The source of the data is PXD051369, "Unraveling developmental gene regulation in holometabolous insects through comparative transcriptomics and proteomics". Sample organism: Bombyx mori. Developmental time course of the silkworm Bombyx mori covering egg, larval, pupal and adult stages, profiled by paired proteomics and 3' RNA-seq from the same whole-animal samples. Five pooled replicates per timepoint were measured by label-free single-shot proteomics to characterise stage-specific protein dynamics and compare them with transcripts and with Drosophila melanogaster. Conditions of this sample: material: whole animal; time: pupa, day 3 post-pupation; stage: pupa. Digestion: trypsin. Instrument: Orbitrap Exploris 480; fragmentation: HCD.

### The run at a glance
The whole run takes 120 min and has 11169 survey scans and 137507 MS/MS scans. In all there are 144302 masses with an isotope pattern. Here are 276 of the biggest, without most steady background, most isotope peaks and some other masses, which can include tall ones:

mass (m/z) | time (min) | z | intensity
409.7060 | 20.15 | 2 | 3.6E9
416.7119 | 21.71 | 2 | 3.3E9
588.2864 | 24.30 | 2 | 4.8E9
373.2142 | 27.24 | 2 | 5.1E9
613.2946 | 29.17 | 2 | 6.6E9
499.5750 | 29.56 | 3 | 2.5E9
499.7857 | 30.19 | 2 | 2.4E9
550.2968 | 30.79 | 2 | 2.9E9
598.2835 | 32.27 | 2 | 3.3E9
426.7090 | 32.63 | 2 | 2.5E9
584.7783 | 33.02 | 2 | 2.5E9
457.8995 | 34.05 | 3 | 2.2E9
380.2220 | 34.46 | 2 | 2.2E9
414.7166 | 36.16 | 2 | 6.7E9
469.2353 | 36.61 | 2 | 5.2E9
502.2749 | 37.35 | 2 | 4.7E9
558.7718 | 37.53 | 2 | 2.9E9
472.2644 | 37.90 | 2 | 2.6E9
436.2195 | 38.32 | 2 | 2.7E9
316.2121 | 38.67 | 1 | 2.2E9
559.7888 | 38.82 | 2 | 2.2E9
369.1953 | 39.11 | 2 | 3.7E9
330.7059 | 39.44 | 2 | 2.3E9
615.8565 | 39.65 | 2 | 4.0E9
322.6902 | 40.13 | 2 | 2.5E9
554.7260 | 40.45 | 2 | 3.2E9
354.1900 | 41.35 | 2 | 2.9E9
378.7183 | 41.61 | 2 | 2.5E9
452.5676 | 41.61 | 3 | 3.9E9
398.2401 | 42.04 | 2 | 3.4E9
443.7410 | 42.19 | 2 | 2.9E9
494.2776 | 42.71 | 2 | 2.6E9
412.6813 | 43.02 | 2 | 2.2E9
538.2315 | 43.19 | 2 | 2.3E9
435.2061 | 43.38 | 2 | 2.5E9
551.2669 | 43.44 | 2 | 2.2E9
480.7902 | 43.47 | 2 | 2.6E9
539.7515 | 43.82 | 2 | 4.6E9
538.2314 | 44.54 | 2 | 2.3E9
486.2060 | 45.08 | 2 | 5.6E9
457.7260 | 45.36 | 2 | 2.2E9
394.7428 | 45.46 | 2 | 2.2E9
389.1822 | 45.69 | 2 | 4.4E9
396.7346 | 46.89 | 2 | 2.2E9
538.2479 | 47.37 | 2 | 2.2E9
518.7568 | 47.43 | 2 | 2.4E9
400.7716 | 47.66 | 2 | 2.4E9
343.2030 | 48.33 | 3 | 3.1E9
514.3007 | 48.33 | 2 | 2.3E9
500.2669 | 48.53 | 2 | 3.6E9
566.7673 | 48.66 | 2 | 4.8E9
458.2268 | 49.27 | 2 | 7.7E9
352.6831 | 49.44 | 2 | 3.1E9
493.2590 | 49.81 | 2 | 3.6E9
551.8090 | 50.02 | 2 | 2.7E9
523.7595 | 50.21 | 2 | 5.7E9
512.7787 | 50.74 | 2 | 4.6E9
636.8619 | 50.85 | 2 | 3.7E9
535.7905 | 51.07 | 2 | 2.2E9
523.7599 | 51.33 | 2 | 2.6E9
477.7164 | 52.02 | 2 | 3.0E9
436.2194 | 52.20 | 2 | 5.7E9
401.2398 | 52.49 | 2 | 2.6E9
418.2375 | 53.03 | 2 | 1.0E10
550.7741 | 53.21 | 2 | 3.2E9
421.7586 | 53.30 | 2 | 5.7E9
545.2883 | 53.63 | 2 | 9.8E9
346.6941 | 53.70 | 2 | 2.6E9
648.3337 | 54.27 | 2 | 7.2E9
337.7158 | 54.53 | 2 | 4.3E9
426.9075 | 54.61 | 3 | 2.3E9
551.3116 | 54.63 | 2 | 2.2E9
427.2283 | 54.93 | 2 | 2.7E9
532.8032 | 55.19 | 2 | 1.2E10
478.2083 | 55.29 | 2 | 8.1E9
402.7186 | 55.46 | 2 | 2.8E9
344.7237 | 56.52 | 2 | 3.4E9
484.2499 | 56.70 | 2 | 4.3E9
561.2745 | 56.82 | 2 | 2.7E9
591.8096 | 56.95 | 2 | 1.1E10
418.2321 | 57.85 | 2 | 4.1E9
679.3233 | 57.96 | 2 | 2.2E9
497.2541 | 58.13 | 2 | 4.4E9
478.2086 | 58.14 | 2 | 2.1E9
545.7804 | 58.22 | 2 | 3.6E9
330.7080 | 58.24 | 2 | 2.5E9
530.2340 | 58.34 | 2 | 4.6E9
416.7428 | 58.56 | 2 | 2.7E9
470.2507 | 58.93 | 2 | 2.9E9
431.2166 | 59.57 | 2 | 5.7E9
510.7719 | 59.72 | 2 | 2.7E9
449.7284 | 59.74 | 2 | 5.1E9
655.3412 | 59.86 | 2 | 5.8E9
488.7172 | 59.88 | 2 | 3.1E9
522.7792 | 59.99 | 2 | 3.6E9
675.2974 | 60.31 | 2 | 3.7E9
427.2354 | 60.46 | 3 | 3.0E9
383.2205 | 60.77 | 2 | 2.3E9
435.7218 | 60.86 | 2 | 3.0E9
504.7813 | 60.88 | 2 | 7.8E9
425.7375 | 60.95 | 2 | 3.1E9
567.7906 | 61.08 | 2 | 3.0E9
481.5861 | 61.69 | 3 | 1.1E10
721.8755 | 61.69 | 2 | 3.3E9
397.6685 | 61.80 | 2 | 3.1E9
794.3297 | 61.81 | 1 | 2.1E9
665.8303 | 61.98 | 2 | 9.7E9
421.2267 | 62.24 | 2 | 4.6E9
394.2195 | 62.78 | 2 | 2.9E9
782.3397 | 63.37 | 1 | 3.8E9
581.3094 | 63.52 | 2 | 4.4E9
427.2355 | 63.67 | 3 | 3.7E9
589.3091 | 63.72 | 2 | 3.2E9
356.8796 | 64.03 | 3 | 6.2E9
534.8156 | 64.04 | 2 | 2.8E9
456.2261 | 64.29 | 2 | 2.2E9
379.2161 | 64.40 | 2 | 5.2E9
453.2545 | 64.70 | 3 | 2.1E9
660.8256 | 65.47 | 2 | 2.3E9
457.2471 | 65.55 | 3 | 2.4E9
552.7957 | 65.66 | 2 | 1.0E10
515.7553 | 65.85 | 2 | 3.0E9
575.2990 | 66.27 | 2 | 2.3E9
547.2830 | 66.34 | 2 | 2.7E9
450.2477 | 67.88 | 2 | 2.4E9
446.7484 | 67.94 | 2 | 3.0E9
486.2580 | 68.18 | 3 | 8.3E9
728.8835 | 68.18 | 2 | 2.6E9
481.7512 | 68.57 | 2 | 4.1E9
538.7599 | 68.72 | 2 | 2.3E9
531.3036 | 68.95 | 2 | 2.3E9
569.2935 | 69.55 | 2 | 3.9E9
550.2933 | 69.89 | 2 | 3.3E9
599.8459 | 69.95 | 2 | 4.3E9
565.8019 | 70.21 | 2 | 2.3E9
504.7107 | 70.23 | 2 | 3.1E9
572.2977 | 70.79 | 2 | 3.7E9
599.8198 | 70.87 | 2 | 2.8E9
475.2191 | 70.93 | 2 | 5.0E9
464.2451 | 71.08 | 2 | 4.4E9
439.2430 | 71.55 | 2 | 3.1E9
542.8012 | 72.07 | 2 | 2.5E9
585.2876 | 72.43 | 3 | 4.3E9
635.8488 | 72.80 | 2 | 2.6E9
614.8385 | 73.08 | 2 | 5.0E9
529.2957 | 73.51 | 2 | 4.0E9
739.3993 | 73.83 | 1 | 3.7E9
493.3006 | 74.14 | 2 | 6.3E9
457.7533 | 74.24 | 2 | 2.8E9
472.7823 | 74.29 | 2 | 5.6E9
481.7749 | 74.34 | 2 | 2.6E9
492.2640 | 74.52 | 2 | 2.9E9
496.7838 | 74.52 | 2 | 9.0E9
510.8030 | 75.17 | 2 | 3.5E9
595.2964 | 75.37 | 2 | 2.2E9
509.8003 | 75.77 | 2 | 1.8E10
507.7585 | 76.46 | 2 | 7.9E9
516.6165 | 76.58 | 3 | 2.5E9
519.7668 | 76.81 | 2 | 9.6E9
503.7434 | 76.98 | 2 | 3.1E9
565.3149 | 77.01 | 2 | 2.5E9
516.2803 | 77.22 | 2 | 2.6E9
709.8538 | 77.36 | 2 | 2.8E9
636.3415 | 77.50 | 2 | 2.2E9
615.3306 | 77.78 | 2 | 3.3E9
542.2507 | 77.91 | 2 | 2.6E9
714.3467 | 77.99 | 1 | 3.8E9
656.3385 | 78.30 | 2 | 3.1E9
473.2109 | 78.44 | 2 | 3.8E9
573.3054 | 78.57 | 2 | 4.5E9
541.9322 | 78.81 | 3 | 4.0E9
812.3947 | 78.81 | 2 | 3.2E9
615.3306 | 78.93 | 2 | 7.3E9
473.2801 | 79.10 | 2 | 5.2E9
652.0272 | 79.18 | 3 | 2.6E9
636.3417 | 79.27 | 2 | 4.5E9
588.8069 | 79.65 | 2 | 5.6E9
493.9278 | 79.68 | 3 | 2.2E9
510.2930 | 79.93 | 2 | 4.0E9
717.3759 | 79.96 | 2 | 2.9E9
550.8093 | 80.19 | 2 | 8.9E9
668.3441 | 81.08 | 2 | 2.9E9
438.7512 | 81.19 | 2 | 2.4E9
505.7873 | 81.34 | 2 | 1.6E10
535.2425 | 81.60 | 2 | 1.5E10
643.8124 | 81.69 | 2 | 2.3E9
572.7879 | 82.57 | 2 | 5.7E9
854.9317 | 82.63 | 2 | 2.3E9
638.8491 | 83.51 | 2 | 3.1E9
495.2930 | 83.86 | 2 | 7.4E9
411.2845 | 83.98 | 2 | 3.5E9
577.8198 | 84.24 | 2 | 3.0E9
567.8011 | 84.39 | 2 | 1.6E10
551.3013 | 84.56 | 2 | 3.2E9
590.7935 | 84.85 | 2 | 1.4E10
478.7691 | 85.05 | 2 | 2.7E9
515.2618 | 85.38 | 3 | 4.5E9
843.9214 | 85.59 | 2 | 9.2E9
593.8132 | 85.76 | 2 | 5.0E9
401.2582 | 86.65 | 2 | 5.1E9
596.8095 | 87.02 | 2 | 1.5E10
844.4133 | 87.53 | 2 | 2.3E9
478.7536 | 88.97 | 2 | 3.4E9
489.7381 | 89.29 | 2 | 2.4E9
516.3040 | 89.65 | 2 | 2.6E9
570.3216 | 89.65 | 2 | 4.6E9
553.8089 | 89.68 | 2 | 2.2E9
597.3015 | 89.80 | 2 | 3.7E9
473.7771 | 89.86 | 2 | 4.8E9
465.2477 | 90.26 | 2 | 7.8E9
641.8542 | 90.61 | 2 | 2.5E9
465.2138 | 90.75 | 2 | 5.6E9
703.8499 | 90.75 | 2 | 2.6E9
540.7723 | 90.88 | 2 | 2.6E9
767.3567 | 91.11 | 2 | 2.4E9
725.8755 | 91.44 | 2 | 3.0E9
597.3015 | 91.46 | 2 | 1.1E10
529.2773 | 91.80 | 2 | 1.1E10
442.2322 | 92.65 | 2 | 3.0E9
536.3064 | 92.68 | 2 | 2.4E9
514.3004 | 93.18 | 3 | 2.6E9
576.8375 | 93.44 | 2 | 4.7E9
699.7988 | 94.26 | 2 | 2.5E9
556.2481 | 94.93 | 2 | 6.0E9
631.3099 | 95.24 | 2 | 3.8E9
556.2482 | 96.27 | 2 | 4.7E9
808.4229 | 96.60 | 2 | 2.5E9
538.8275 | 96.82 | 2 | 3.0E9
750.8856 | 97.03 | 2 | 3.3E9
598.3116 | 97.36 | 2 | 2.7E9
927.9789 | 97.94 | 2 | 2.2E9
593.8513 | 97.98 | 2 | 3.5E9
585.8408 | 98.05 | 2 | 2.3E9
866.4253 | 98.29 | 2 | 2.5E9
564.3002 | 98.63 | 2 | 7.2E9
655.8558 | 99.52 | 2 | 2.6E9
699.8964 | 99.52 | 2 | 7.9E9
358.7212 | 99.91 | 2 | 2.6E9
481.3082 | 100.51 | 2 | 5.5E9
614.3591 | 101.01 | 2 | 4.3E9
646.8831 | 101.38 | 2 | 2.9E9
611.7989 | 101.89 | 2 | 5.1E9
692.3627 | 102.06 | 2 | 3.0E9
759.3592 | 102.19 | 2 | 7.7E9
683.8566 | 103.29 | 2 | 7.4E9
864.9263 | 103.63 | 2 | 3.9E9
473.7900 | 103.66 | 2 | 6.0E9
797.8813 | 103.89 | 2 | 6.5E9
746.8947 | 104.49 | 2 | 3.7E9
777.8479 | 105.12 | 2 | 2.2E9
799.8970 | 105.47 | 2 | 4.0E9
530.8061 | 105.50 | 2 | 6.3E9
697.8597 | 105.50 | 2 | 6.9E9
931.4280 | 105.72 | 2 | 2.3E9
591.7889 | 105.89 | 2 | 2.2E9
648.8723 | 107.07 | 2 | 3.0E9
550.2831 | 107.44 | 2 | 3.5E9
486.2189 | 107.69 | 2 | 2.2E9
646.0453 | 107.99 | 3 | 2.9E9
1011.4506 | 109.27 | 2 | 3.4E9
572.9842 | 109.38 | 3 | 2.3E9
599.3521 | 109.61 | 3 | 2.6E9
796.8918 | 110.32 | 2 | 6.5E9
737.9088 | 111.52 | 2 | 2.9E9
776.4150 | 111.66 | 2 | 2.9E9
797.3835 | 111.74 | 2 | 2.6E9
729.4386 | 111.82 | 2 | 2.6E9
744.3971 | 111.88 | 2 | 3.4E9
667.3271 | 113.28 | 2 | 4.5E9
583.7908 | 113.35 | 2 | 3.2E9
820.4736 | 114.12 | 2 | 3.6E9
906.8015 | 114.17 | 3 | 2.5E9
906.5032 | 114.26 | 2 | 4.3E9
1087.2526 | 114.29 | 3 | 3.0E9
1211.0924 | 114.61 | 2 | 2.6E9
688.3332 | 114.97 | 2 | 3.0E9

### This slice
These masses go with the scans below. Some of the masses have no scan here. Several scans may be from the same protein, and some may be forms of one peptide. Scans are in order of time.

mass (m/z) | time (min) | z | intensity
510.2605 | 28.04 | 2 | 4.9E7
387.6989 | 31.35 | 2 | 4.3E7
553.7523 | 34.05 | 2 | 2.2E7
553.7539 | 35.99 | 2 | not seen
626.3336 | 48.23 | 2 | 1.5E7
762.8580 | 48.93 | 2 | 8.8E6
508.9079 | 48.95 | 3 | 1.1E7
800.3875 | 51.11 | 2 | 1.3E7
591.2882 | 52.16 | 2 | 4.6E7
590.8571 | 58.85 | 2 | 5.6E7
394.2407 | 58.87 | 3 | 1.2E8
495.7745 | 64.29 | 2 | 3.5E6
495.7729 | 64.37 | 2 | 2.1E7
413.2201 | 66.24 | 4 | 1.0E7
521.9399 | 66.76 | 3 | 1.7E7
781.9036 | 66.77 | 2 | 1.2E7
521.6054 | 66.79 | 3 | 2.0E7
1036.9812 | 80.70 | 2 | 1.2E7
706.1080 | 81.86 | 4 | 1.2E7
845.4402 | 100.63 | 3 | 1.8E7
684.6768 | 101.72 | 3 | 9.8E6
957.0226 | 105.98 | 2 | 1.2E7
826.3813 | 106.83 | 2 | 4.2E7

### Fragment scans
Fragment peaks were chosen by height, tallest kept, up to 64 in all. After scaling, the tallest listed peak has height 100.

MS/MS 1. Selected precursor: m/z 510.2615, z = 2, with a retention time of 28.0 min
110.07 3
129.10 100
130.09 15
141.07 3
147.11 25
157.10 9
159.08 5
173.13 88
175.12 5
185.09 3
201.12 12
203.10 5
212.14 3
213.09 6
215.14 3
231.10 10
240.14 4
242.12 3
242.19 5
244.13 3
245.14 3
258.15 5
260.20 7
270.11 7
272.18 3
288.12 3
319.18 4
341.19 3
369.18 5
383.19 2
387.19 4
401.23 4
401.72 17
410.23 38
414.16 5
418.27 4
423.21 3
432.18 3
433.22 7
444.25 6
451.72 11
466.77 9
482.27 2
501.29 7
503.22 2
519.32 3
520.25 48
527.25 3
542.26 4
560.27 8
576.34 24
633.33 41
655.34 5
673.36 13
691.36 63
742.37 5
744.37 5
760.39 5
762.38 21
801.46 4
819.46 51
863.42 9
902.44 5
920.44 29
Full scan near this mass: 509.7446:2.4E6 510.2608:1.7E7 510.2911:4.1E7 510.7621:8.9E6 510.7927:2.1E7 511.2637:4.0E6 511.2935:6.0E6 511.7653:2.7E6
Assignment: VGTEISNSGR
How sure: 99%
Labelled peaks: 129.10 [a2], 157.10 [b2], 175.12 [y1], 240.14 [b3-H2O], 258.15 [b3], 270.11 [int. GTE-H2O], 288.12 [int. GTE], 319.18 [y3], 369.18 [b4-H2O], 387.19 [b4], 423.21 [y8-H2O^2], 433.22 [y4], 451.72 [y9-H2O^2], 482.27 [b5-H2O], 503.22 [y5-NH3], 520.25 [y5], 633.33 [y6], 744.37 [y7-H2O], 762.38 [y7], 863.42 [y8], 902.44 [y9-H2O], 920.44 [y9]
Probable co-eluting peptide: SLKDGTGTIK (2+, m/z 510.29): 147.11 [y1], 201.12 [b2], 260.20 [y2], 418.27 [y4], 444.25 [b4], 576.34 [y6], 691.36 [y7], 760.39 [b8], 819.46 [y8]

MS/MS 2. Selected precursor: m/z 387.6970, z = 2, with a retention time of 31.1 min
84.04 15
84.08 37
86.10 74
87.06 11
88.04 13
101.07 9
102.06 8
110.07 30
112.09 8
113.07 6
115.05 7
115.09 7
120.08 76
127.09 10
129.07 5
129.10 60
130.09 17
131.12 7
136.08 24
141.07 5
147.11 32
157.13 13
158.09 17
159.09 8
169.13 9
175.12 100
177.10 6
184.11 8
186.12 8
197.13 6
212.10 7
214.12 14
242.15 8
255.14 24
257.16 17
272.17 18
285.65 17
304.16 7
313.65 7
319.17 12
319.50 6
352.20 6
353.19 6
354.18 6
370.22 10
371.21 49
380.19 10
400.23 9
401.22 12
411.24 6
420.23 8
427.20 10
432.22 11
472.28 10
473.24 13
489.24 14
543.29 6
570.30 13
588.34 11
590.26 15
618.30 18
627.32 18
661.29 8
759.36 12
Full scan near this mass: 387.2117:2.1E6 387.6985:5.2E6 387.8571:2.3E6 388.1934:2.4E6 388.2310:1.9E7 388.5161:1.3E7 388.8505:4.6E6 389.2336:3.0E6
Assignment: FGPNSPR
How sure: 85%
Labelled peaks: 87.06 [imm N], 112.09 [imm R-NH3], 120.08 [imm F], 158.09 [y1-NH3], 175.12 [y1], 177.10 [a2], 255.14 [y2-NH3], 272.17 [y2], 285.65 [y5^2], 570.30 [y5], 627.32 [y6]

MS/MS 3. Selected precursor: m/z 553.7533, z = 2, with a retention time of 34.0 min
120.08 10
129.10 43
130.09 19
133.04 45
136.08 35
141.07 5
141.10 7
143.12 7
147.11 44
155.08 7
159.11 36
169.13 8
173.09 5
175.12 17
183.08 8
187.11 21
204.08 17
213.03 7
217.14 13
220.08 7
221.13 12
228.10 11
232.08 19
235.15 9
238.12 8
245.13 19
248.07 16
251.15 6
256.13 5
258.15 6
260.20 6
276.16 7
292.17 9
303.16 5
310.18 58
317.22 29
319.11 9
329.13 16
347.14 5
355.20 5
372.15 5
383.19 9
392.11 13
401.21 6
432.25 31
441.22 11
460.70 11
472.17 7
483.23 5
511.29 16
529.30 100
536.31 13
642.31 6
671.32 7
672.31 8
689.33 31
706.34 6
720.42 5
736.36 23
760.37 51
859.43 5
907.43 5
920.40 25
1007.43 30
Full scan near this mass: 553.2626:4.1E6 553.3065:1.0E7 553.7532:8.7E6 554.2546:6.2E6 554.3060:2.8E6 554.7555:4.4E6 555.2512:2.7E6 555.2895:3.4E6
Assignment: VSC[Carbamidomethyl]AC[Carbamidomethyl]PN[Deamidated]GLK
How sure: 99%
Labelled peaks: 129.10 [y1-H2O], 130.09 [y1-NH3], 133.04 [imm C(cam)], 147.11 [y1], 159.11 [a2], 187.11 [b2], 204.08 [int. C[Carbamidomethyl]A-CO], 220.08 [int. SC[Carbamidomethyl]-CO], 232.08 [int. C[Carbamidomethyl]A], 248.07 [int. SC[Carbamidomethyl]], 260.20 [y2], 317.22 [y3], 319.11 [int. SC[Carbamidomethyl]A], 329.13 [b3-H2O], 347.14 [b3], 383.19 [int. PN[Deamidated]GL], 392.11 [int. C[Carbamidomethyl]AC[Carbamidomethyl]], 432.25 [y4], 460.70 [y8^2], 529.30 [y5], 689.33 [y6], 760.37 [y7], 920.40 [y8], 1007.43 [y9]

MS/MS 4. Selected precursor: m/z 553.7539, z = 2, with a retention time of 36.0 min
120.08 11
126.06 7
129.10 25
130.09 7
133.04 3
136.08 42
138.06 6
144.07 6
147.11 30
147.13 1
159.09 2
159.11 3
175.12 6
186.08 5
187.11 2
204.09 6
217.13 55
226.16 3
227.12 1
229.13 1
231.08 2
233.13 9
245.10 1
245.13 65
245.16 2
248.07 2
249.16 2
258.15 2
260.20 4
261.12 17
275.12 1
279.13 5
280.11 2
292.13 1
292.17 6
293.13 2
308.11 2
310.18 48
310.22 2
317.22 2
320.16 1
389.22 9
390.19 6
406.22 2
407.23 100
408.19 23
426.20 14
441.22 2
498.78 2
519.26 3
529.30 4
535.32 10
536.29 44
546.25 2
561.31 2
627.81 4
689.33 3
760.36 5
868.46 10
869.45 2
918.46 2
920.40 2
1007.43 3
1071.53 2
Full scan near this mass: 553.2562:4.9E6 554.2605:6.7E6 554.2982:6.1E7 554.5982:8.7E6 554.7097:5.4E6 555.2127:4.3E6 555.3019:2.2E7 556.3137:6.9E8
The same precursor as scan 3, but 2 min later. Shared peaks include scan 3's y1, y2, y3, y5, y6, y7, y8 and y9.
Assignment: VSC[Carbamidomethyl]AC[Carbamidomethyl]PN[Deamidated]GLK
How sure: 90%
Labelled peaks: 129.10 [y1-H2O], 130.09 [y1-NH3], 133.04 [imm C(cam)], 147.11 [y1], 159.11 [a2], 187.11 [b2], 260.20 [y2], 317.22 [y3], 529.30 [y5], 689.33 [y6], 760.36 [y7], 920.40 [y8], 1007.43 [y9]

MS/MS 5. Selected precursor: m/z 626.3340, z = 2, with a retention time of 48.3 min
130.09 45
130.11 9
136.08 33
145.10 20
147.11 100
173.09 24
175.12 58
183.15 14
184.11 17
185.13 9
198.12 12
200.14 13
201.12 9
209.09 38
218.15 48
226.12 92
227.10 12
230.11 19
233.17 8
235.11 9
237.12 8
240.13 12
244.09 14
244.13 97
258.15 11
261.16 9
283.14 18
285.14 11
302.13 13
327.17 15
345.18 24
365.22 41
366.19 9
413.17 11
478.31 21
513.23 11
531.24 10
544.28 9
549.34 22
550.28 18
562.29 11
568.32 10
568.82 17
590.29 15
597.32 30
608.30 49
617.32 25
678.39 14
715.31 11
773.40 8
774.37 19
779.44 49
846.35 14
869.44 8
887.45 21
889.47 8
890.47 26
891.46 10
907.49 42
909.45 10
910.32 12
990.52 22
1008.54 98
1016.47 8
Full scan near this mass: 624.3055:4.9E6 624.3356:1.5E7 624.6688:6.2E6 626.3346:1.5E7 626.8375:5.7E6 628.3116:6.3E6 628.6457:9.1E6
Assignment: DKTQTEALFAK
How sure: 99%
Labelled peaks: 130.09 [y1-NH3], 147.11 [y1], 185.13 [int. AL], 200.14 [y2-H2O], 201.12 [y2-NH3], 218.15 [y2], 226.12 [b2-H2O], 227.10 [b2-NH3], 230.11 [int. TQ], 244.13 [b2], 302.13 [int. TEA], 327.17 [b3-H2O], 345.18 [b3], 365.22 [y3], 478.31 [y4], 544.28 [b10-H2O^2], 549.34 [y5], 568.82 [y10^2], 617.32 [precursor-H2O^2], 678.39 [y6], 774.37 [b7], 779.44 [y7], 869.44 [b8-H2O], 887.45 [b8], 889.47 [y8-H2O], 890.47 [y8-NH3], 907.49 [y8], 990.52 [y9-H2O], 1008.54 [y9]

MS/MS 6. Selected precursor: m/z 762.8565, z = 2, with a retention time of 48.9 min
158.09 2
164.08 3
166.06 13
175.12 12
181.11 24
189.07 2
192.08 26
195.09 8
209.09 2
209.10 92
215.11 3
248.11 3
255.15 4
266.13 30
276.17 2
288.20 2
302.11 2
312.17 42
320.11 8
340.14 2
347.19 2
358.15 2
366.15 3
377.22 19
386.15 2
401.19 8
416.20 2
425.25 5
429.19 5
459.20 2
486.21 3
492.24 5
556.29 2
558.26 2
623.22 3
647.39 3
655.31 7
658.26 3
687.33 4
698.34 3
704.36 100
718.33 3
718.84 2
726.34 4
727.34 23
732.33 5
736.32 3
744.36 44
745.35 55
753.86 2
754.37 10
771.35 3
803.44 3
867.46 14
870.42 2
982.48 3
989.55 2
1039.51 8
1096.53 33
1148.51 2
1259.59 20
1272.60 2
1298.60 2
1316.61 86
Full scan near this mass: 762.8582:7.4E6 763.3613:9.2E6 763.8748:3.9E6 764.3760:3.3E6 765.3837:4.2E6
Assignment: AHGYGGDIVYDTTR
How sure: 99%
Labelled peaks: 158.09 [y1-NH3], 175.12 [y1], 181.11 [a2], 195.09 [int. HG], 209.10 [b2], 248.11 [b3-H2O], 266.13 [b3], 276.17 [y2], 358.15 [int. HGY], 377.22 [y3], 401.19 [a4], 429.19 [b4], 486.21 [b5], 492.24 [y4], 655.31 [y5], 658.26 [b7], 727.34 [y13^2], 754.37 [y6], 771.35 [b8], 867.46 [y7], 870.42 [b9], 982.48 [y8], 1039.51 [y9], 1096.53 [y10], 1148.51 [b11], 1259.59 [y11], 1298.60 [y12-H2O], 1316.61 [y12]

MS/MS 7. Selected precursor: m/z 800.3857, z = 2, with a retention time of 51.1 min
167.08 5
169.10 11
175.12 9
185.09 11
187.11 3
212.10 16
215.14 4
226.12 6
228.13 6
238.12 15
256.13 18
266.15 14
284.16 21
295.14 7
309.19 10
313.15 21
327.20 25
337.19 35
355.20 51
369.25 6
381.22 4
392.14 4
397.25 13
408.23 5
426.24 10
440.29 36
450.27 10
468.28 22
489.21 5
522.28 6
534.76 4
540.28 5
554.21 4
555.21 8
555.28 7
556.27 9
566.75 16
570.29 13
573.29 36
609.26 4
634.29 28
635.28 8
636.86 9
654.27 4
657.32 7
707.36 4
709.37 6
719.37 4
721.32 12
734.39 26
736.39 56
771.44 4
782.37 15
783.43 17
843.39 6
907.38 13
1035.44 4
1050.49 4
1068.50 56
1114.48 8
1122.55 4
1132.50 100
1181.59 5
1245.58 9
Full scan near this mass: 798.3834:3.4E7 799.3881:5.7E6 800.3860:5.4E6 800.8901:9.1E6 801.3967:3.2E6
Assignment: APSVIPQGESPGEM[Oxidation]GK
How sure: 99%
Labelled peaks: 169.10 [b2], 187.11 [y2-NH3], 228.13 [a3], 238.12 [b3-H2O], 256.13 [b3], 266.15 [int. PSV-H2O], 284.16 [int. PSV], 327.20 [a4], 337.19 [b4-H2O], 355.20 [b4], 397.25 [int. PSVI], 440.29 [a5], 450.27 [b5-H2O], 468.28 [b5], 534.76 [y11-CH4SO^2], 566.75 [y11^2], 570.29 [y6-CH4SO], 634.29 [y6], 657.32 [y7-CH4SO], 721.32 [y7], 843.39 [y9-CH4SO], 907.38 [y9], 1035.44 [y10], 1068.50 [y11-CH4SO], 1114.48 [y11-H2O], 1132.50 [y11], 1181.59 [y12-CH4SO], 1245.58 [y12]

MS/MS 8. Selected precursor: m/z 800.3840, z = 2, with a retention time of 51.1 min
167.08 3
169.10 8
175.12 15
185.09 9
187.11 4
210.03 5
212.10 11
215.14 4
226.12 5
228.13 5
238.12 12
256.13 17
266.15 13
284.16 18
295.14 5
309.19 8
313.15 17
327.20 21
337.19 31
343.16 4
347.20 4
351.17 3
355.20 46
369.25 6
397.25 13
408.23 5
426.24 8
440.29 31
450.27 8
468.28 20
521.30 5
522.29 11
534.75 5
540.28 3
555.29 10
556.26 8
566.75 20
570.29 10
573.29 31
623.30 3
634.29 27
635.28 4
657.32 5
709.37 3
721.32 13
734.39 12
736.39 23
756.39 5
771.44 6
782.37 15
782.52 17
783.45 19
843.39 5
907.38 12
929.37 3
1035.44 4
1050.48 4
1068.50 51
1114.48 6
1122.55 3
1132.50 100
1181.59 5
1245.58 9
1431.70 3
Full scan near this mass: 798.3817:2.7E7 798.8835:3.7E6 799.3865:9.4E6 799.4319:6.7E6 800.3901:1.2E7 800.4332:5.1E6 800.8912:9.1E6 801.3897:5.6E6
Same precursor as scan 7 and at about the same time. Shared peaks include scan 7's b5, y6, y7, y9, y10, y11, y11^2 and y12.
Assignment: APSVIPQGESPGEM[Oxidation]GK
How sure: 90%
Labelled peaks: 167.08 [int. PS-H2O], 169.10 [b2], 185.09 [int. PS], 187.11 [y2-NH3], 226.12 [int. PQ], 228.13 [a3], 238.12 [b3-H2O], 256.13 [b3], 266.15 [int. PSV-H2O], 284.16 [int. PSV], 327.20 [a4], 337.19 [b4-H2O], 351.17 [y3], 355.20 [b4], 397.25 [int. PSVI], 440.29 [a5], 450.27 [b5-H2O], 468.28 [b5], 534.75 [y11-CH4SO^2], 566.75 [y11^2], 570.29 [y6-CH4SO], 623.30 [y12^2], 634.29 [y6], 657.32 [y7-CH4SO], 721.32 [y7], 843.39 [y9-CH4SO], 907.38 [y9], 1035.44 [y10], 1068.50 [y11-CH4SO], 1114.48 [y11-H2O], 1132.50 [y11], 1181.59 [y12-CH4SO], 1245.58 [y12]

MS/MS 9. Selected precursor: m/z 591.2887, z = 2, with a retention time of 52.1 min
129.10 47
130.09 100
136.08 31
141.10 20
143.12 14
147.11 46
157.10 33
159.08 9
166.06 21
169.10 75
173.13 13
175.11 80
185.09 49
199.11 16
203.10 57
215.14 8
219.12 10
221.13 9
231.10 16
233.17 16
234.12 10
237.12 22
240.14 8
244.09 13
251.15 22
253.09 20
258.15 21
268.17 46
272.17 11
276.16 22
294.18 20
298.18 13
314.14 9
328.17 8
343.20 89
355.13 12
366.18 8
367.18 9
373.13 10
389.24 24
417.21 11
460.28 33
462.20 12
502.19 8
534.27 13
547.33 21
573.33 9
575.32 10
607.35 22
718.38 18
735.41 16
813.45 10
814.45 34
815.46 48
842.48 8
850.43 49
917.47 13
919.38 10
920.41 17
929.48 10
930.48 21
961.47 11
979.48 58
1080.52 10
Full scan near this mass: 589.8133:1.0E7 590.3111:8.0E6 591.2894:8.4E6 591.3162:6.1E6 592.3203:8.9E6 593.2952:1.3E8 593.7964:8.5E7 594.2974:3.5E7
Assignment: TTEDQFALEK
How sure: 99%
Labelled peaks: 129.10 [y1-H2O], 130.09 [y1-NH3], 147.11 [y1], 175.11 [a2], 185.09 [b2-H2O], 203.10 [b2], 219.12 [int. FA], 231.10 [int. TE], 244.09 [int. DQ], 258.15 [y2-H2O], 276.16 [y2], 314.14 [b3-H2O], 355.13 [int. EDQ-H2O], 373.13 [int. EDQ], 389.24 [y3], 460.28 [y4], 462.20 [int. DQFA], 607.35 [y5], 718.38 [y6-NH3], 735.41 [y6], 850.43 [y7], 961.47 [y8-H2O], 979.48 [y8], 1080.52 [y9]

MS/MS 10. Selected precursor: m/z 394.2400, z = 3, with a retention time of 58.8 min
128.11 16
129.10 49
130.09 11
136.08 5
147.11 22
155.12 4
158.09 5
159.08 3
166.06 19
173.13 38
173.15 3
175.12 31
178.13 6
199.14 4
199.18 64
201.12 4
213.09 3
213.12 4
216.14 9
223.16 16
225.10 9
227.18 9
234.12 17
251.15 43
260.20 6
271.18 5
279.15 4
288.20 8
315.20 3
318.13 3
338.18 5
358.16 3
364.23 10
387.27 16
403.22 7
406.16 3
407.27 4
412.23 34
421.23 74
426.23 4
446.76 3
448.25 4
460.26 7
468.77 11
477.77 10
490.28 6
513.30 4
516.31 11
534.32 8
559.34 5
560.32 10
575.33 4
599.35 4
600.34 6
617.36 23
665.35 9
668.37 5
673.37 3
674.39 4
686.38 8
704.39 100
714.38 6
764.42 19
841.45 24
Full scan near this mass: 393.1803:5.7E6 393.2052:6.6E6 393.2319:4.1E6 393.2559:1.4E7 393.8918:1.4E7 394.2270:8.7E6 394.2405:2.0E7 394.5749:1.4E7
Assignment: LILHSTEVLR
How sure: 99%
Labelled peaks: 158.09 [y1-NH3], 175.12 [y1], 199.18 [a2], 223.16 [int. LH-CO], 225.10 [int. HS], 227.18 [b2], 251.15 [int. LH], 271.18 [y2-NH3], 288.20 [y2], 318.13 [int. STE], 338.18 [int. LHS], 364.23 [int. ILH], 387.27 [y3], 412.23 [y7-H2O^2], 421.23 [y7^2], 468.77 [y8-H2O^2], 477.77 [y8^2], 516.31 [y4], 534.32 [y9^2], 599.35 [y5-H2O], 600.34 [y5-NH3], 617.36 [y5], 686.38 [y6-H2O], 704.39 [y6], 841.45 [y7]

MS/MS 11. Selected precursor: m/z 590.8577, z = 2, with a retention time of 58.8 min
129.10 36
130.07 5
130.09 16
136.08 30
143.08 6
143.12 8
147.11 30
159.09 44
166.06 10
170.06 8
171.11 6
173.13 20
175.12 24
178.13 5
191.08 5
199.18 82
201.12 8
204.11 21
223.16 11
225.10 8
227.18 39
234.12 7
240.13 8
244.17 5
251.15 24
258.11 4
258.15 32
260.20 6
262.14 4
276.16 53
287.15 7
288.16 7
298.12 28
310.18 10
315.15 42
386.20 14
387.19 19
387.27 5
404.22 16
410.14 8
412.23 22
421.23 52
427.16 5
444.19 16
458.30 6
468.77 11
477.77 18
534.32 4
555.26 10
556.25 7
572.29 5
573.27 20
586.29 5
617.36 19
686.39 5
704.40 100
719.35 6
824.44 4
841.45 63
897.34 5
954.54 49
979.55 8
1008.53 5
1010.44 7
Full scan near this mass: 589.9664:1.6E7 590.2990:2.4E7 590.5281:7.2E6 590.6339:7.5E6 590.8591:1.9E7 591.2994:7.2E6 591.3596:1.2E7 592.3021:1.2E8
Same neutral mass as scan 10, at another charge and at about the same time. The peaks in common include scan 10's y1, y3, y5, y6, y7, y7^2, y8^2 and y9^2.
Assignment: LILHSTEVLR
How sure: 99%
Labelled peaks: 175.12 [y1], 199.18 [a2], 223.16 [int. LH-CO], 225.10 [int. HS], 227.18 [b2], 251.15 [int. LH], 387.27 [y3], 412.23 [y7-H2O^2], 421.23 [y7^2], 468.77 [y8-H2O^2], 477.77 [y8^2], 534.32 [y9^2], 617.36 [y5], 686.39 [y6-H2O], 704.40 [y6], 841.45 [y7], 954.54 [y8]

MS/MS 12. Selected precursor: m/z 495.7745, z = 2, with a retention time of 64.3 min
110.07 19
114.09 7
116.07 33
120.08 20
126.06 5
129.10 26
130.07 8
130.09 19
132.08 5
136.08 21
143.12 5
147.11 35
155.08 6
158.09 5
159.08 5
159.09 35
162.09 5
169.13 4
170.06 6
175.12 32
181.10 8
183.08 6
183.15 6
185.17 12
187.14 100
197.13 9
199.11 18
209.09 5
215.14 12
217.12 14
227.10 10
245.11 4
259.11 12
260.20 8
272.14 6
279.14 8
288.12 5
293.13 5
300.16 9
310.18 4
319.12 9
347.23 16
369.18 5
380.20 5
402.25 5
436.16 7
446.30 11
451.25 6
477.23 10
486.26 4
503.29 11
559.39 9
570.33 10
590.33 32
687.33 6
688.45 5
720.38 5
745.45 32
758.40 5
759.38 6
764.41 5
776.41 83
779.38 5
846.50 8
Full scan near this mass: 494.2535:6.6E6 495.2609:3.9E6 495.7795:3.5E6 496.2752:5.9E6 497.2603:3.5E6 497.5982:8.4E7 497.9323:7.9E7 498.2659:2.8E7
Assignment: TIWSTINR
How sure: 90%
Labelled peaks: 158.09 [y1-NH3], 159.09 [imm W], 175.12 [y1], 187.14 [a2], 197.13 [b2-H2O], 215.14 [b2], 272.14 [y2-NH3], 380.20 [y6-NH3^2], 402.25 [y3], 503.29 [y4], 590.33 [y5], 758.40 [y6-H2O], 759.38 [y6-NH3], 776.41 [y6]

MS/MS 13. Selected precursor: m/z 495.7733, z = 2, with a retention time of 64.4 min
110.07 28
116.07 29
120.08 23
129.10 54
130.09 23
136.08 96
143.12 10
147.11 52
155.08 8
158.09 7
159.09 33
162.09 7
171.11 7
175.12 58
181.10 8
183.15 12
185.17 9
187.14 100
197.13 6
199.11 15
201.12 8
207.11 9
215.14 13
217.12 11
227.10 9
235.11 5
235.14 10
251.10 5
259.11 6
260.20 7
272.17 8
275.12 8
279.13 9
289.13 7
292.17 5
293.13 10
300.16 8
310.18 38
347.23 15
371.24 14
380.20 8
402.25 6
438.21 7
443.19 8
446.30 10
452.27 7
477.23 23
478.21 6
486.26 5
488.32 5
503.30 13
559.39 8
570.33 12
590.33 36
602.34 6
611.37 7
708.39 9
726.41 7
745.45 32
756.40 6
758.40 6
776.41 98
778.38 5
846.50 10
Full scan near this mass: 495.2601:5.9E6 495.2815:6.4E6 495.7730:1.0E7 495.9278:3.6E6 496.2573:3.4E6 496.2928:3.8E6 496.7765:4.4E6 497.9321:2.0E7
The same precursor as scan 12 and at about the same time. The peaks in common include scan 12's b2, y1, y3, y4, y5 and y6.
Assignment: TIWSTINR
How sure: 90%
Labelled peaks: 158.09 [y1-NH3], 159.09 [imm W], 175.12 [y1], 187.14 [a2], 197.13 [b2-H2O], 215.14 [b2], 380.20 [y6-NH3^2], 402.25 [y3], 486.26 [y4-NH3], 503.30 [y4], 590.33 [y5], 758.40 [y6-H2O], 776.41 [y6]

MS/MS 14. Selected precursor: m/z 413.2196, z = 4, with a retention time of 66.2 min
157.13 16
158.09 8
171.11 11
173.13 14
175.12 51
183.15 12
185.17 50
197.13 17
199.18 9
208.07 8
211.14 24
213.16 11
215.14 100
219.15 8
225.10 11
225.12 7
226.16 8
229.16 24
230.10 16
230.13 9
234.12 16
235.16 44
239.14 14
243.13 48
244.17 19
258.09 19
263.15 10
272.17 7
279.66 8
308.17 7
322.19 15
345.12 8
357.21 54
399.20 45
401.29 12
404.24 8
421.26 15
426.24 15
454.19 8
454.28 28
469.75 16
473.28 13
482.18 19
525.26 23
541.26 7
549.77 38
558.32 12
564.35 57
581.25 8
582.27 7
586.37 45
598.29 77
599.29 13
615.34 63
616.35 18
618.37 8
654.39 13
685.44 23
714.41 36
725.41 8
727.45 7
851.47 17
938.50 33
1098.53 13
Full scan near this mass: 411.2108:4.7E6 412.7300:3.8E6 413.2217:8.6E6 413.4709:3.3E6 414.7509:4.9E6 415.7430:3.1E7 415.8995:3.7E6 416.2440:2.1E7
Assignment: LEIVPC[Carbamidomethyl]SHVGHVFR
How sure: 99%
Labelled peaks: 158.09 [y1-NH3], 175.12 [y1], 185.17 [int. IV-CO], 197.13 [int. VP], 213.16 [int. IV], 215.14 [a2], 225.10 [int. SH], 225.12 [b2-H2O], 230.10 [int. PC[Carbamidomethyl]-CO], 243.13 [b2], 258.09 [int. PC[Carbamidomethyl]], 279.66 [y4^2], 308.17 [y5^2], 322.19 [y2], 345.12 [int. PC[Carbamidomethyl]S], 399.20 [y10^3], 421.26 [y3], 426.24 [y7^2], 469.75 [y8^2], 482.18 [int. PC[Carbamidomethyl]SH], 541.26 [y9-NH3^2], 549.77 [y9^2], 558.32 [y4], 581.25 [int. PC[Carbamidomethyl]SHV], 598.29 [y10^2], 615.34 [y5], 714.41 [y6], 851.47 [y7], 938.50 [y8], 1098.53 [y9]

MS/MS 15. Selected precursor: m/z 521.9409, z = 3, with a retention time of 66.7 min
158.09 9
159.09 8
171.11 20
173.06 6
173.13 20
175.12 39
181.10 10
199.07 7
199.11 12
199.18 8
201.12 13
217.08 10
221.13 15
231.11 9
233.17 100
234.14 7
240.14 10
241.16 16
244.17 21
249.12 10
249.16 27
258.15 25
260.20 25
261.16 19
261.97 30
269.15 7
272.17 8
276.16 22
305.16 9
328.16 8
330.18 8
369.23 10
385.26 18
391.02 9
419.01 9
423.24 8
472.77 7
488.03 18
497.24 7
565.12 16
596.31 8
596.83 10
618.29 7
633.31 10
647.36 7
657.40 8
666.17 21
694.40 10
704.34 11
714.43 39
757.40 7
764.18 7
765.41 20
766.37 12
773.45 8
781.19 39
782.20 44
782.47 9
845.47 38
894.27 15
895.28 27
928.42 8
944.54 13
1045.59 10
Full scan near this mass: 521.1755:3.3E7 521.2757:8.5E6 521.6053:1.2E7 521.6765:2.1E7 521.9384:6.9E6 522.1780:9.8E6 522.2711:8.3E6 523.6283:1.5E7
Assignment: GDPTFTVMGSGKPLR picked at isotope +1
How sure: 99%
Labelled peaks: 158.09 [y1-NH3], 173.06 [b2], 175.12 [y1], 330.18 [int. GSGK], 385.26 [y3], 423.24 [y8^2], 472.77 [y9^2], 596.83 [y11^2], 647.36 [y12^2], 657.40 [y6], 714.43 [y7], 845.47 [y8], 944.54 [y9], 1045.59 [y10]

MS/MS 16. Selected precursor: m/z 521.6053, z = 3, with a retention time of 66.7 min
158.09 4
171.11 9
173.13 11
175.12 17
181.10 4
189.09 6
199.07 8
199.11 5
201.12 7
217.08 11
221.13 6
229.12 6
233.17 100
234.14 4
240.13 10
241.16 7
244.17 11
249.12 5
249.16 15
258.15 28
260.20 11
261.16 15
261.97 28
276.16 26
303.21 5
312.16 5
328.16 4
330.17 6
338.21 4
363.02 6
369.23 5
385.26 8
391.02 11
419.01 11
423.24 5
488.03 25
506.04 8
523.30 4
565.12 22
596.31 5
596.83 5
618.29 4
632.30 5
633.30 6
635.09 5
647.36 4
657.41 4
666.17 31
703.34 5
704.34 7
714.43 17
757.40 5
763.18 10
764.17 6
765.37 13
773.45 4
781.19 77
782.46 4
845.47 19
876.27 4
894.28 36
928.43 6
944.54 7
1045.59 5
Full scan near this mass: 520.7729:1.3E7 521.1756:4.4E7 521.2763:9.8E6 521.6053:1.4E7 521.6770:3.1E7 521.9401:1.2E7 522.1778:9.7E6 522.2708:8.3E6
Assignment: GDPTFTVMGSGKPLR
How sure: 90%
Labelled peaks: 158.09 [y1-NH3], 175.12 [y1], 385.26 [y3], 423.24 [y8^2], 523.30 [y10^2], 596.83 [y11^2], 647.36 [y12^2], 657.41 [y6], 714.43 [y7], 845.47 [y8], 944.54 [y9], 1045.59 [y10]

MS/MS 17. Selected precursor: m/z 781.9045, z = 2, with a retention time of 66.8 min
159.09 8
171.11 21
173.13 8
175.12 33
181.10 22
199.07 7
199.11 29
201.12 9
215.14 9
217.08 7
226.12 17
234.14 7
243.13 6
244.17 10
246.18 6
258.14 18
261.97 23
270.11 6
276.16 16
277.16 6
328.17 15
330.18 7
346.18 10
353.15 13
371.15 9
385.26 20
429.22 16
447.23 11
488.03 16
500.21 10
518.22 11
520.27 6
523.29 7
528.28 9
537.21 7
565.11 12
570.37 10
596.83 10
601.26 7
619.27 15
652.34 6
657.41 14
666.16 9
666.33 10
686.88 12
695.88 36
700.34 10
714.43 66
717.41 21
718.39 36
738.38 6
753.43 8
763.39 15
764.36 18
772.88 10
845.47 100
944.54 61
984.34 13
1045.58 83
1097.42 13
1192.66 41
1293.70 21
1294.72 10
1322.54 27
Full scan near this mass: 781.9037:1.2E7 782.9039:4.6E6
The same neutral mass as scan 16, at another charge and at about the same time. Shared peaks include that scan's y3, y6, y7, y8, y9, y10, y10^2 and y11^2.
Assignment: GDPTFTVMGSGKPLR
How sure: 99%
Labelled peaks: 171.11 [int. PT-CO], 173.13 [int. TV-CO], 175.12 [y1], 181.10 [int. PT-H2O], 199.11 [int. PT], 201.12 [int. TV], 270.11 [b3], 328.17 [int. PTF-H2O], 330.18 [int. GSGK], 346.18 [int. PTF], 353.15 [b4-H2O], 371.15 [b4], 385.26 [y3], 447.23 [int. PTFT], 500.21 [b5-H2O], 518.22 [b5], 523.29 [y10^2], 570.37 [y5], 596.83 [y11^2], 601.26 [b6-H2O], 619.27 [b6], 657.41 [y6], 686.88 [y13-H2O^2], 695.88 [y13^2], 700.34 [b7-H2O], 714.43 [y7], 845.47 [y8], 944.54 [y9], 1045.58 [y10], 1192.66 [y11], 1293.70 [y12]

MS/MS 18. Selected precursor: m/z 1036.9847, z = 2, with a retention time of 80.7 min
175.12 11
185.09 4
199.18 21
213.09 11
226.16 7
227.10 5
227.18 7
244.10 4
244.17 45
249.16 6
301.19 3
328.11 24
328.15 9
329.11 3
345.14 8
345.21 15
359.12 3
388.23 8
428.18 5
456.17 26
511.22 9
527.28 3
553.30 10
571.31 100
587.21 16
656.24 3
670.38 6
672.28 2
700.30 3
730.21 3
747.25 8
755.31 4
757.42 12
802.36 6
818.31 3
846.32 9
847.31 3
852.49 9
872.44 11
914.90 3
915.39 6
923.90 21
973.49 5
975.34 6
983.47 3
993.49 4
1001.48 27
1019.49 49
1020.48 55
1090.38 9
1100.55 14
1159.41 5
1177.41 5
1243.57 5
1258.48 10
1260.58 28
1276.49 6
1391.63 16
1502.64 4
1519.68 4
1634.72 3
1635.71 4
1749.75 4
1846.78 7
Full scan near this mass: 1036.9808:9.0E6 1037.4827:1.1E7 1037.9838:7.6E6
Assignment: LLPDDQMC[Carbamidomethyl]VEDSVPETPK
How sure: 99%
Labelled peaks: 185.09 [int. PD-CO], 199.18 [a2], 213.09 [int. PD], 226.16 [y2-H2O], 227.10 [int. PE], 227.18 [b2], 244.17 [y2], 328.11 [int. PDD], 328.15 [int. PET], 345.21 [y3], 359.12 [int. DDQ], 456.17 [int. PDDQ], 553.30 [y5-H2O], 571.31 [y5], 587.21 [int. PDDQM], 670.38 [y6], 747.25 [int. PDDQMC[Carbamidomethyl]], 757.42 [y7], 872.44 [y8], 914.90 [y16-H2O^2], 915.39 [y16-NH3^2], 923.90 [y16^2], 983.47 [y9-H2O], 1001.48 [y9], 1100.55 [y10], 1260.58 [y11], 1391.63 [y12], 1519.68 [y13], 1634.72 [y14], 1635.71 [y14+i], 1749.75 [y15], 1846.78 [y16]

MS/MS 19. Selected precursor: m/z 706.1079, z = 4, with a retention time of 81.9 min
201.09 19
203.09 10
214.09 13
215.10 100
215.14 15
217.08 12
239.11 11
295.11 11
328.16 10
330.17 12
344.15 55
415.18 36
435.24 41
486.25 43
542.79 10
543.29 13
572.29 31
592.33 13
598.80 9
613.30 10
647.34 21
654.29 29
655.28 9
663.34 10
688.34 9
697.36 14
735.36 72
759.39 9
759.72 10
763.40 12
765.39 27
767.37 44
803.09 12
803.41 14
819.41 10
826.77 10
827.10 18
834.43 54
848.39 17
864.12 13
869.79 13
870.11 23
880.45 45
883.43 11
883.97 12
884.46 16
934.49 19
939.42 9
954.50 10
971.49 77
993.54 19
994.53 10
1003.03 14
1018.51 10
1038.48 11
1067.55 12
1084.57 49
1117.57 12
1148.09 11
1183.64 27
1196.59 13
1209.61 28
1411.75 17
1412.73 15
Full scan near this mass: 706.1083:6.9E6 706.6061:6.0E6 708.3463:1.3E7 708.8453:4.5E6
Assignment: DVEAITSTHTLQNPMVIHVYHPYR
How sure: 99%
Labelled peaks: 201.09 [int. EA], 215.10 [b2], 215.14 [int. IT], 239.11 [int. TH], 344.15 [b3], 415.18 [b4], 435.24 [y3], 486.25 [y7^2], 542.79 [y8^2], 543.29 [y8^2+i], 572.29 [y4], 592.33 [y9^2], 663.34 [b18^3], 735.36 [y5], 763.40 [y12^2], 765.39 [y19^3], 803.09 [y20^3], 826.77 [y21^3], 827.10 [y21^3+i], 834.43 [y6], 869.79 [y22^3], 870.11 [y22^3+i], 883.97 [y14^2], 934.49 [y15^2], 971.49 [y7], 1003.03 [y16^2], 1067.55 [y8-NH3], 1084.57 [y8], 1183.64 [y9], 1411.75 [y11]
Probable co-eluting peptide: AMSELLINDYSR (2+, m/z 706.35): 203.09 [b2], 654.29 [y5], 767.37 [y6], 880.45 [y7], 993.54 [y8], 1209.61 [y10]

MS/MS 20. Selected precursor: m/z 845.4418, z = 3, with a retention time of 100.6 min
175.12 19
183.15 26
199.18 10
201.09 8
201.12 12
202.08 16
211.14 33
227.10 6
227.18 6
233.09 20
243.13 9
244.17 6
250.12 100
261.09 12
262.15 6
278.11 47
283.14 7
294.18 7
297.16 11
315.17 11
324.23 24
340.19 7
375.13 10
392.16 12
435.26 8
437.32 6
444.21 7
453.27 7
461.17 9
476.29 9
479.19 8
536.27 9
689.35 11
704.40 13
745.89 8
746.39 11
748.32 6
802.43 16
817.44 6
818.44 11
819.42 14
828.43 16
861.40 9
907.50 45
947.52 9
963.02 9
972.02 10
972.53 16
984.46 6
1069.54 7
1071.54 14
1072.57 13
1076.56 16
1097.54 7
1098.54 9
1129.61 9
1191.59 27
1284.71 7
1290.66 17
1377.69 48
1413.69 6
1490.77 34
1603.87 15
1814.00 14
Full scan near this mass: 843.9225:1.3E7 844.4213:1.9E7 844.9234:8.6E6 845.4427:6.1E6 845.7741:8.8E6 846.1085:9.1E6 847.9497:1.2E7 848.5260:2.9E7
Assignment: NYNSIEPIILSVDEKDEVTISR
How sure: 99%
Labelled peaks: 175.12 [y1], 183.15 [int. PI-CO], 199.18 [int. II-CO], 201.12 [int. SI], 202.08 [int. NS], 211.14 [int. PI], 227.10 [int. EP], 227.18 [int. II], 243.13 [int. IE], 250.12 [a2], 261.09 [b2-NH3], 262.15 [y2], 278.11 [b2], 297.16 [int. NSI-H2O], 315.17 [int. NSI], 324.23 [int. PII], 340.19 [int. IEP], 375.13 [b3-NH3], 392.16 [b3], 453.27 [int. IEPI], 476.29 [y4], 479.19 [b4], 689.35 [y12^2], 745.89 [y13^2], 746.39 [y13^2+i], 802.43 [y14^2], 819.42 [y7], 907.50 [y16^2], 947.52 [y8], 963.02 [y17-H2O^2], 972.02 [y17^2], 972.53 [y17^2+i], 1071.54 [b19-H2O^2], 1076.56 [y9], 1191.59 [y10], 1290.66 [y11], 1377.69 [y12], 1490.77 [y13], 1603.87 [y14], 1814.00 [y16]

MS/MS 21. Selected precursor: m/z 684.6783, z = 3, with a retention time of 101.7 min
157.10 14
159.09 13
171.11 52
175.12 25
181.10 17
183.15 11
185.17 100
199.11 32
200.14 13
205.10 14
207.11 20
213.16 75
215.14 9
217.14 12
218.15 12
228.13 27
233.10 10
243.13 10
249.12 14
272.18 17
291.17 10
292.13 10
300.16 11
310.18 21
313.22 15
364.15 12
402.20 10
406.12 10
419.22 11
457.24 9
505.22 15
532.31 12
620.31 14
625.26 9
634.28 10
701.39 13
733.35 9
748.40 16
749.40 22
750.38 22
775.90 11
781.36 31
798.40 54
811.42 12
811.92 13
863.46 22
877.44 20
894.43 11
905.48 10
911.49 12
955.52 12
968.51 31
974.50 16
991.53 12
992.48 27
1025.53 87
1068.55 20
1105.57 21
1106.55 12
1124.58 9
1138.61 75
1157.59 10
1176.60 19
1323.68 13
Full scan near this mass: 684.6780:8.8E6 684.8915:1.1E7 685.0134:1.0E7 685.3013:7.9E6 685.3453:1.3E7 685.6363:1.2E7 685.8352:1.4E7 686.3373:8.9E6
Assignment: TPTMAGGLFAIDKEYFYK
How sure: 99%
Labelled peaks: 171.11 [a2], 181.10 [b2-H2O], 199.11 [b2], 228.13 [int. GGL], 300.16 [b3], 310.18 [y2], 457.24 [y3], 620.31 [y4], 775.90 [y13^2], 798.40 [b15^2], 811.42 [y14^2], 811.92 [y14^2+i], 877.44 [y6], 992.48 [y7], 1105.57 [y8], 1157.59 [b12-H2O], 1176.60 [y9], 1323.68 [y10]

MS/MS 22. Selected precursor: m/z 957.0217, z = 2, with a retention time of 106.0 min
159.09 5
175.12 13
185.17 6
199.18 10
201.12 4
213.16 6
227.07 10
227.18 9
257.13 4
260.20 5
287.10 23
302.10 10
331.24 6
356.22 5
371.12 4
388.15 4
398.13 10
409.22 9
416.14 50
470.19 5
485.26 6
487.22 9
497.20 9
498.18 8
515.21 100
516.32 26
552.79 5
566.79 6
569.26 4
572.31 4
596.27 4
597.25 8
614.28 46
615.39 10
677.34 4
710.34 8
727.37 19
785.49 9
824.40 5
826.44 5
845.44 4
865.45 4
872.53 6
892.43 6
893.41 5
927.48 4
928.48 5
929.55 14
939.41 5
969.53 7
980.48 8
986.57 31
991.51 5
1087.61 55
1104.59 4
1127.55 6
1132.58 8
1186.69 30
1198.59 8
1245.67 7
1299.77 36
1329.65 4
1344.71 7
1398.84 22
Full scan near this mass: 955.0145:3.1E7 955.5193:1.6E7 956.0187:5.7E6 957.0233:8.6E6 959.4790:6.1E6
Assignment: [Acetyl]-SDGNVVLVTGGSGLVGQAIK
How sure: 99%
Labelled peaks: 185.17 [int. VL-CO], 201.12 [int. VT], 213.16 [int. VL], 227.07 [b2-H2O], 257.13 [int. GQA], 260.20 [y2], 287.10 [int. DGN], 302.10 [b3], 331.24 [y3], 388.15 [a4], 398.13 [b4-H2O], 416.14 [b4], 487.22 [a5], 497.20 [b5-H2O], 498.18 [b5-NH3], 515.21 [b5], 516.32 [y5], 596.27 [b6-H2O], 597.25 [b6-NH3], 614.28 [b6], 615.39 [y6], 710.34 [b7-NH3], 727.37 [b7], 785.49 [y8], 826.44 [b8], 872.53 [y9], 927.48 [b9], 929.55 [y10], 969.53 [y11-NH3], 986.57 [y11], 1087.61 [y12], 1186.69 [y13], 1299.77 [y14], 1398.84 [y15]
Probable co-eluting peptide: ILNTERNQYLVLGVGTNWNGDHMAFGVNSVDSFR (4+, m/z 956.72): 175.12 [y1], 227.18 [b2], 409.22 [y3], 980.48 [y9], 1127.55 [y10], 1132.58 [b9], 1198.59 [y11], 1245.67 [b10]

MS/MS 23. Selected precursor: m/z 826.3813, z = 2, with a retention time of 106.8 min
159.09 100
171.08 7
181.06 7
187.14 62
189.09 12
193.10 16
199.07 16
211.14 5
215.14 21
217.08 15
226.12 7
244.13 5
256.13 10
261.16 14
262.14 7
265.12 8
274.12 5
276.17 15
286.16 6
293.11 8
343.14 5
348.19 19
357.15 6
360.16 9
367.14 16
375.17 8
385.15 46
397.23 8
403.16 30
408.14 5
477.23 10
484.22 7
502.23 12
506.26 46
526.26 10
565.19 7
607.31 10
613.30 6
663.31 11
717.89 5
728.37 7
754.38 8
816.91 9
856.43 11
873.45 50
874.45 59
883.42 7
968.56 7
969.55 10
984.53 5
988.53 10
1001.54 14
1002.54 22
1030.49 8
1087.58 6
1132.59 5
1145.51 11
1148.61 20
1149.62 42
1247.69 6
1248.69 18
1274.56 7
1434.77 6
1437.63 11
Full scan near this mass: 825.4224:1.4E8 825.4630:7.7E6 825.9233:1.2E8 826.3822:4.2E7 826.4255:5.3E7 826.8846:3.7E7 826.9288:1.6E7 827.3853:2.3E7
Assignment: TLYEDFEFTPFDK
How sure: 99%
Labelled peaks: 187.14 [a2], 215.14 [b2], 244.13 [y2-H2O], 262.14 [y2], 360.16 [int. PFD], 408.14 [int. YED], 506.26 [y4], 607.31 [y5], 754.38 [y6], 883.42 [y7], 1030.49 [y8], 1145.51 [y9], 1274.56 [y10], 1437.63 [y11]

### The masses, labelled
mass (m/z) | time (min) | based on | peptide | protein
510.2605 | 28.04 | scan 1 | VGTEISNSGR | LpR3
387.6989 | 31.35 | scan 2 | FGPNSPR | LpR3
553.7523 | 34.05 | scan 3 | VSC[Carbamidomethyl]AC[Carbamidomethyl]PN[Deamidated]GLK | LpR3
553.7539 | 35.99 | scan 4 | VSC[Carbamidomethyl]AC[Carbamidomethyl]PN[Deamidated]GLK | LpR3
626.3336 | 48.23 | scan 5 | DKTQTEALFAK | GDP-L-fucose synthase (A0A8R2QY22)
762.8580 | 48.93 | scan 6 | AHGYGGDIVYDTTR | GDP-L-fucose synthase (A0A8R2QY22)
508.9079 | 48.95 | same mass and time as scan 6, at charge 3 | AHGYGGDIVYDTTR | GDP-L-fucose synthase (A0A8R2QY22)
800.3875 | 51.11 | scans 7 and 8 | APSVIPQGESPGEM[Oxidation]GK | Polypeptide N-acetylgalactosaminyltransferase (A0A8R2AWR7)
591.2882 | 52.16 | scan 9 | TTEDQFALEK | LpR3
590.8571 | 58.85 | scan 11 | LILHSTEVLR | LpR3
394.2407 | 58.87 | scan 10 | LILHSTEVLR | LpR3
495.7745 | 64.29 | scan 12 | TIWSTINR | Polypeptide N-acetylgalactosaminyltransferase (A0A8R2AWR7)
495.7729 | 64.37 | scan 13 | TIWSTINR | Polypeptide N-acetylgalactosaminyltransferase (A0A8R2AWR7)
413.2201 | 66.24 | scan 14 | LEIVPC[Carbamidomethyl]SHVGHVFR | Polypeptide N-acetylgalactosaminyltransferase (A0A8R2AWR7)
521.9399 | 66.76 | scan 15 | GDPTFTVMGSGKPLR picked at isotope +1 | GDP-L-fucose synthase (A0A8R2QY22)
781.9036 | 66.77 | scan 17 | GDPTFTVMGSGKPLR | GDP-L-fucose synthase (A0A8R2QY22)
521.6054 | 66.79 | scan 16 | GDPTFTVMGSGKPLR | GDP-L-fucose synthase (A0A8R2QY22)
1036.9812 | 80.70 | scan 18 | LLPDDQMC[Carbamidomethyl]VEDSVPETPK | LpR3
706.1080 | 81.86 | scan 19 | DVEAITSTHTLQNPMVIHVYHPYR | LpR3
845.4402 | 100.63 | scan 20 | NYNSIEPIILSVDEKDEVTISR | GDP-L-fucose synthase (A0A8R2QY22)
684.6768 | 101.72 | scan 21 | TPTMAGGLFAIDKEYFYK | Polypeptide N-acetylgalactosaminyltransferase (A0A8R2AWR7)
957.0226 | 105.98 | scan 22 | [Acetyl]-SDGNVVLVTGGSGLVGQAIK | GDP-L-fucose synthase (A0A8R2QY22)
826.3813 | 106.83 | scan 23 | TLYEDFEFTPFDK | GDP-L-fucose synthase (A0A8R2QY22)

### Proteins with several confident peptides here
- Scans 1, 2, 3, 4, 9, 10, 11, 18 and 19: 7 peptides of Lipophorin receptor (LpR3, Q2PGW0). These scans cover residues 661-670, 702-725, 750-794 and 843-852 of its 882 residues.
- Scans 5, 6, 15, 16, 17, 20, 22 and 23: 6 peptides of GDP-L-fucose synthase (A0A8R2QY22). These scans cover residues 2-21, 52-62, 204-218, 236-257, 265-278 and 294-306 of its 324 residues.
- Scans 7, 8, 12, 13, 14 and 21: 4 peptides of Polypeptide N-acetylgalactosaminyltransferase (A0A8R2AWR7). These scans cover residues 108-123, 195-202, 348-365 and 394-407 of its 624 residues.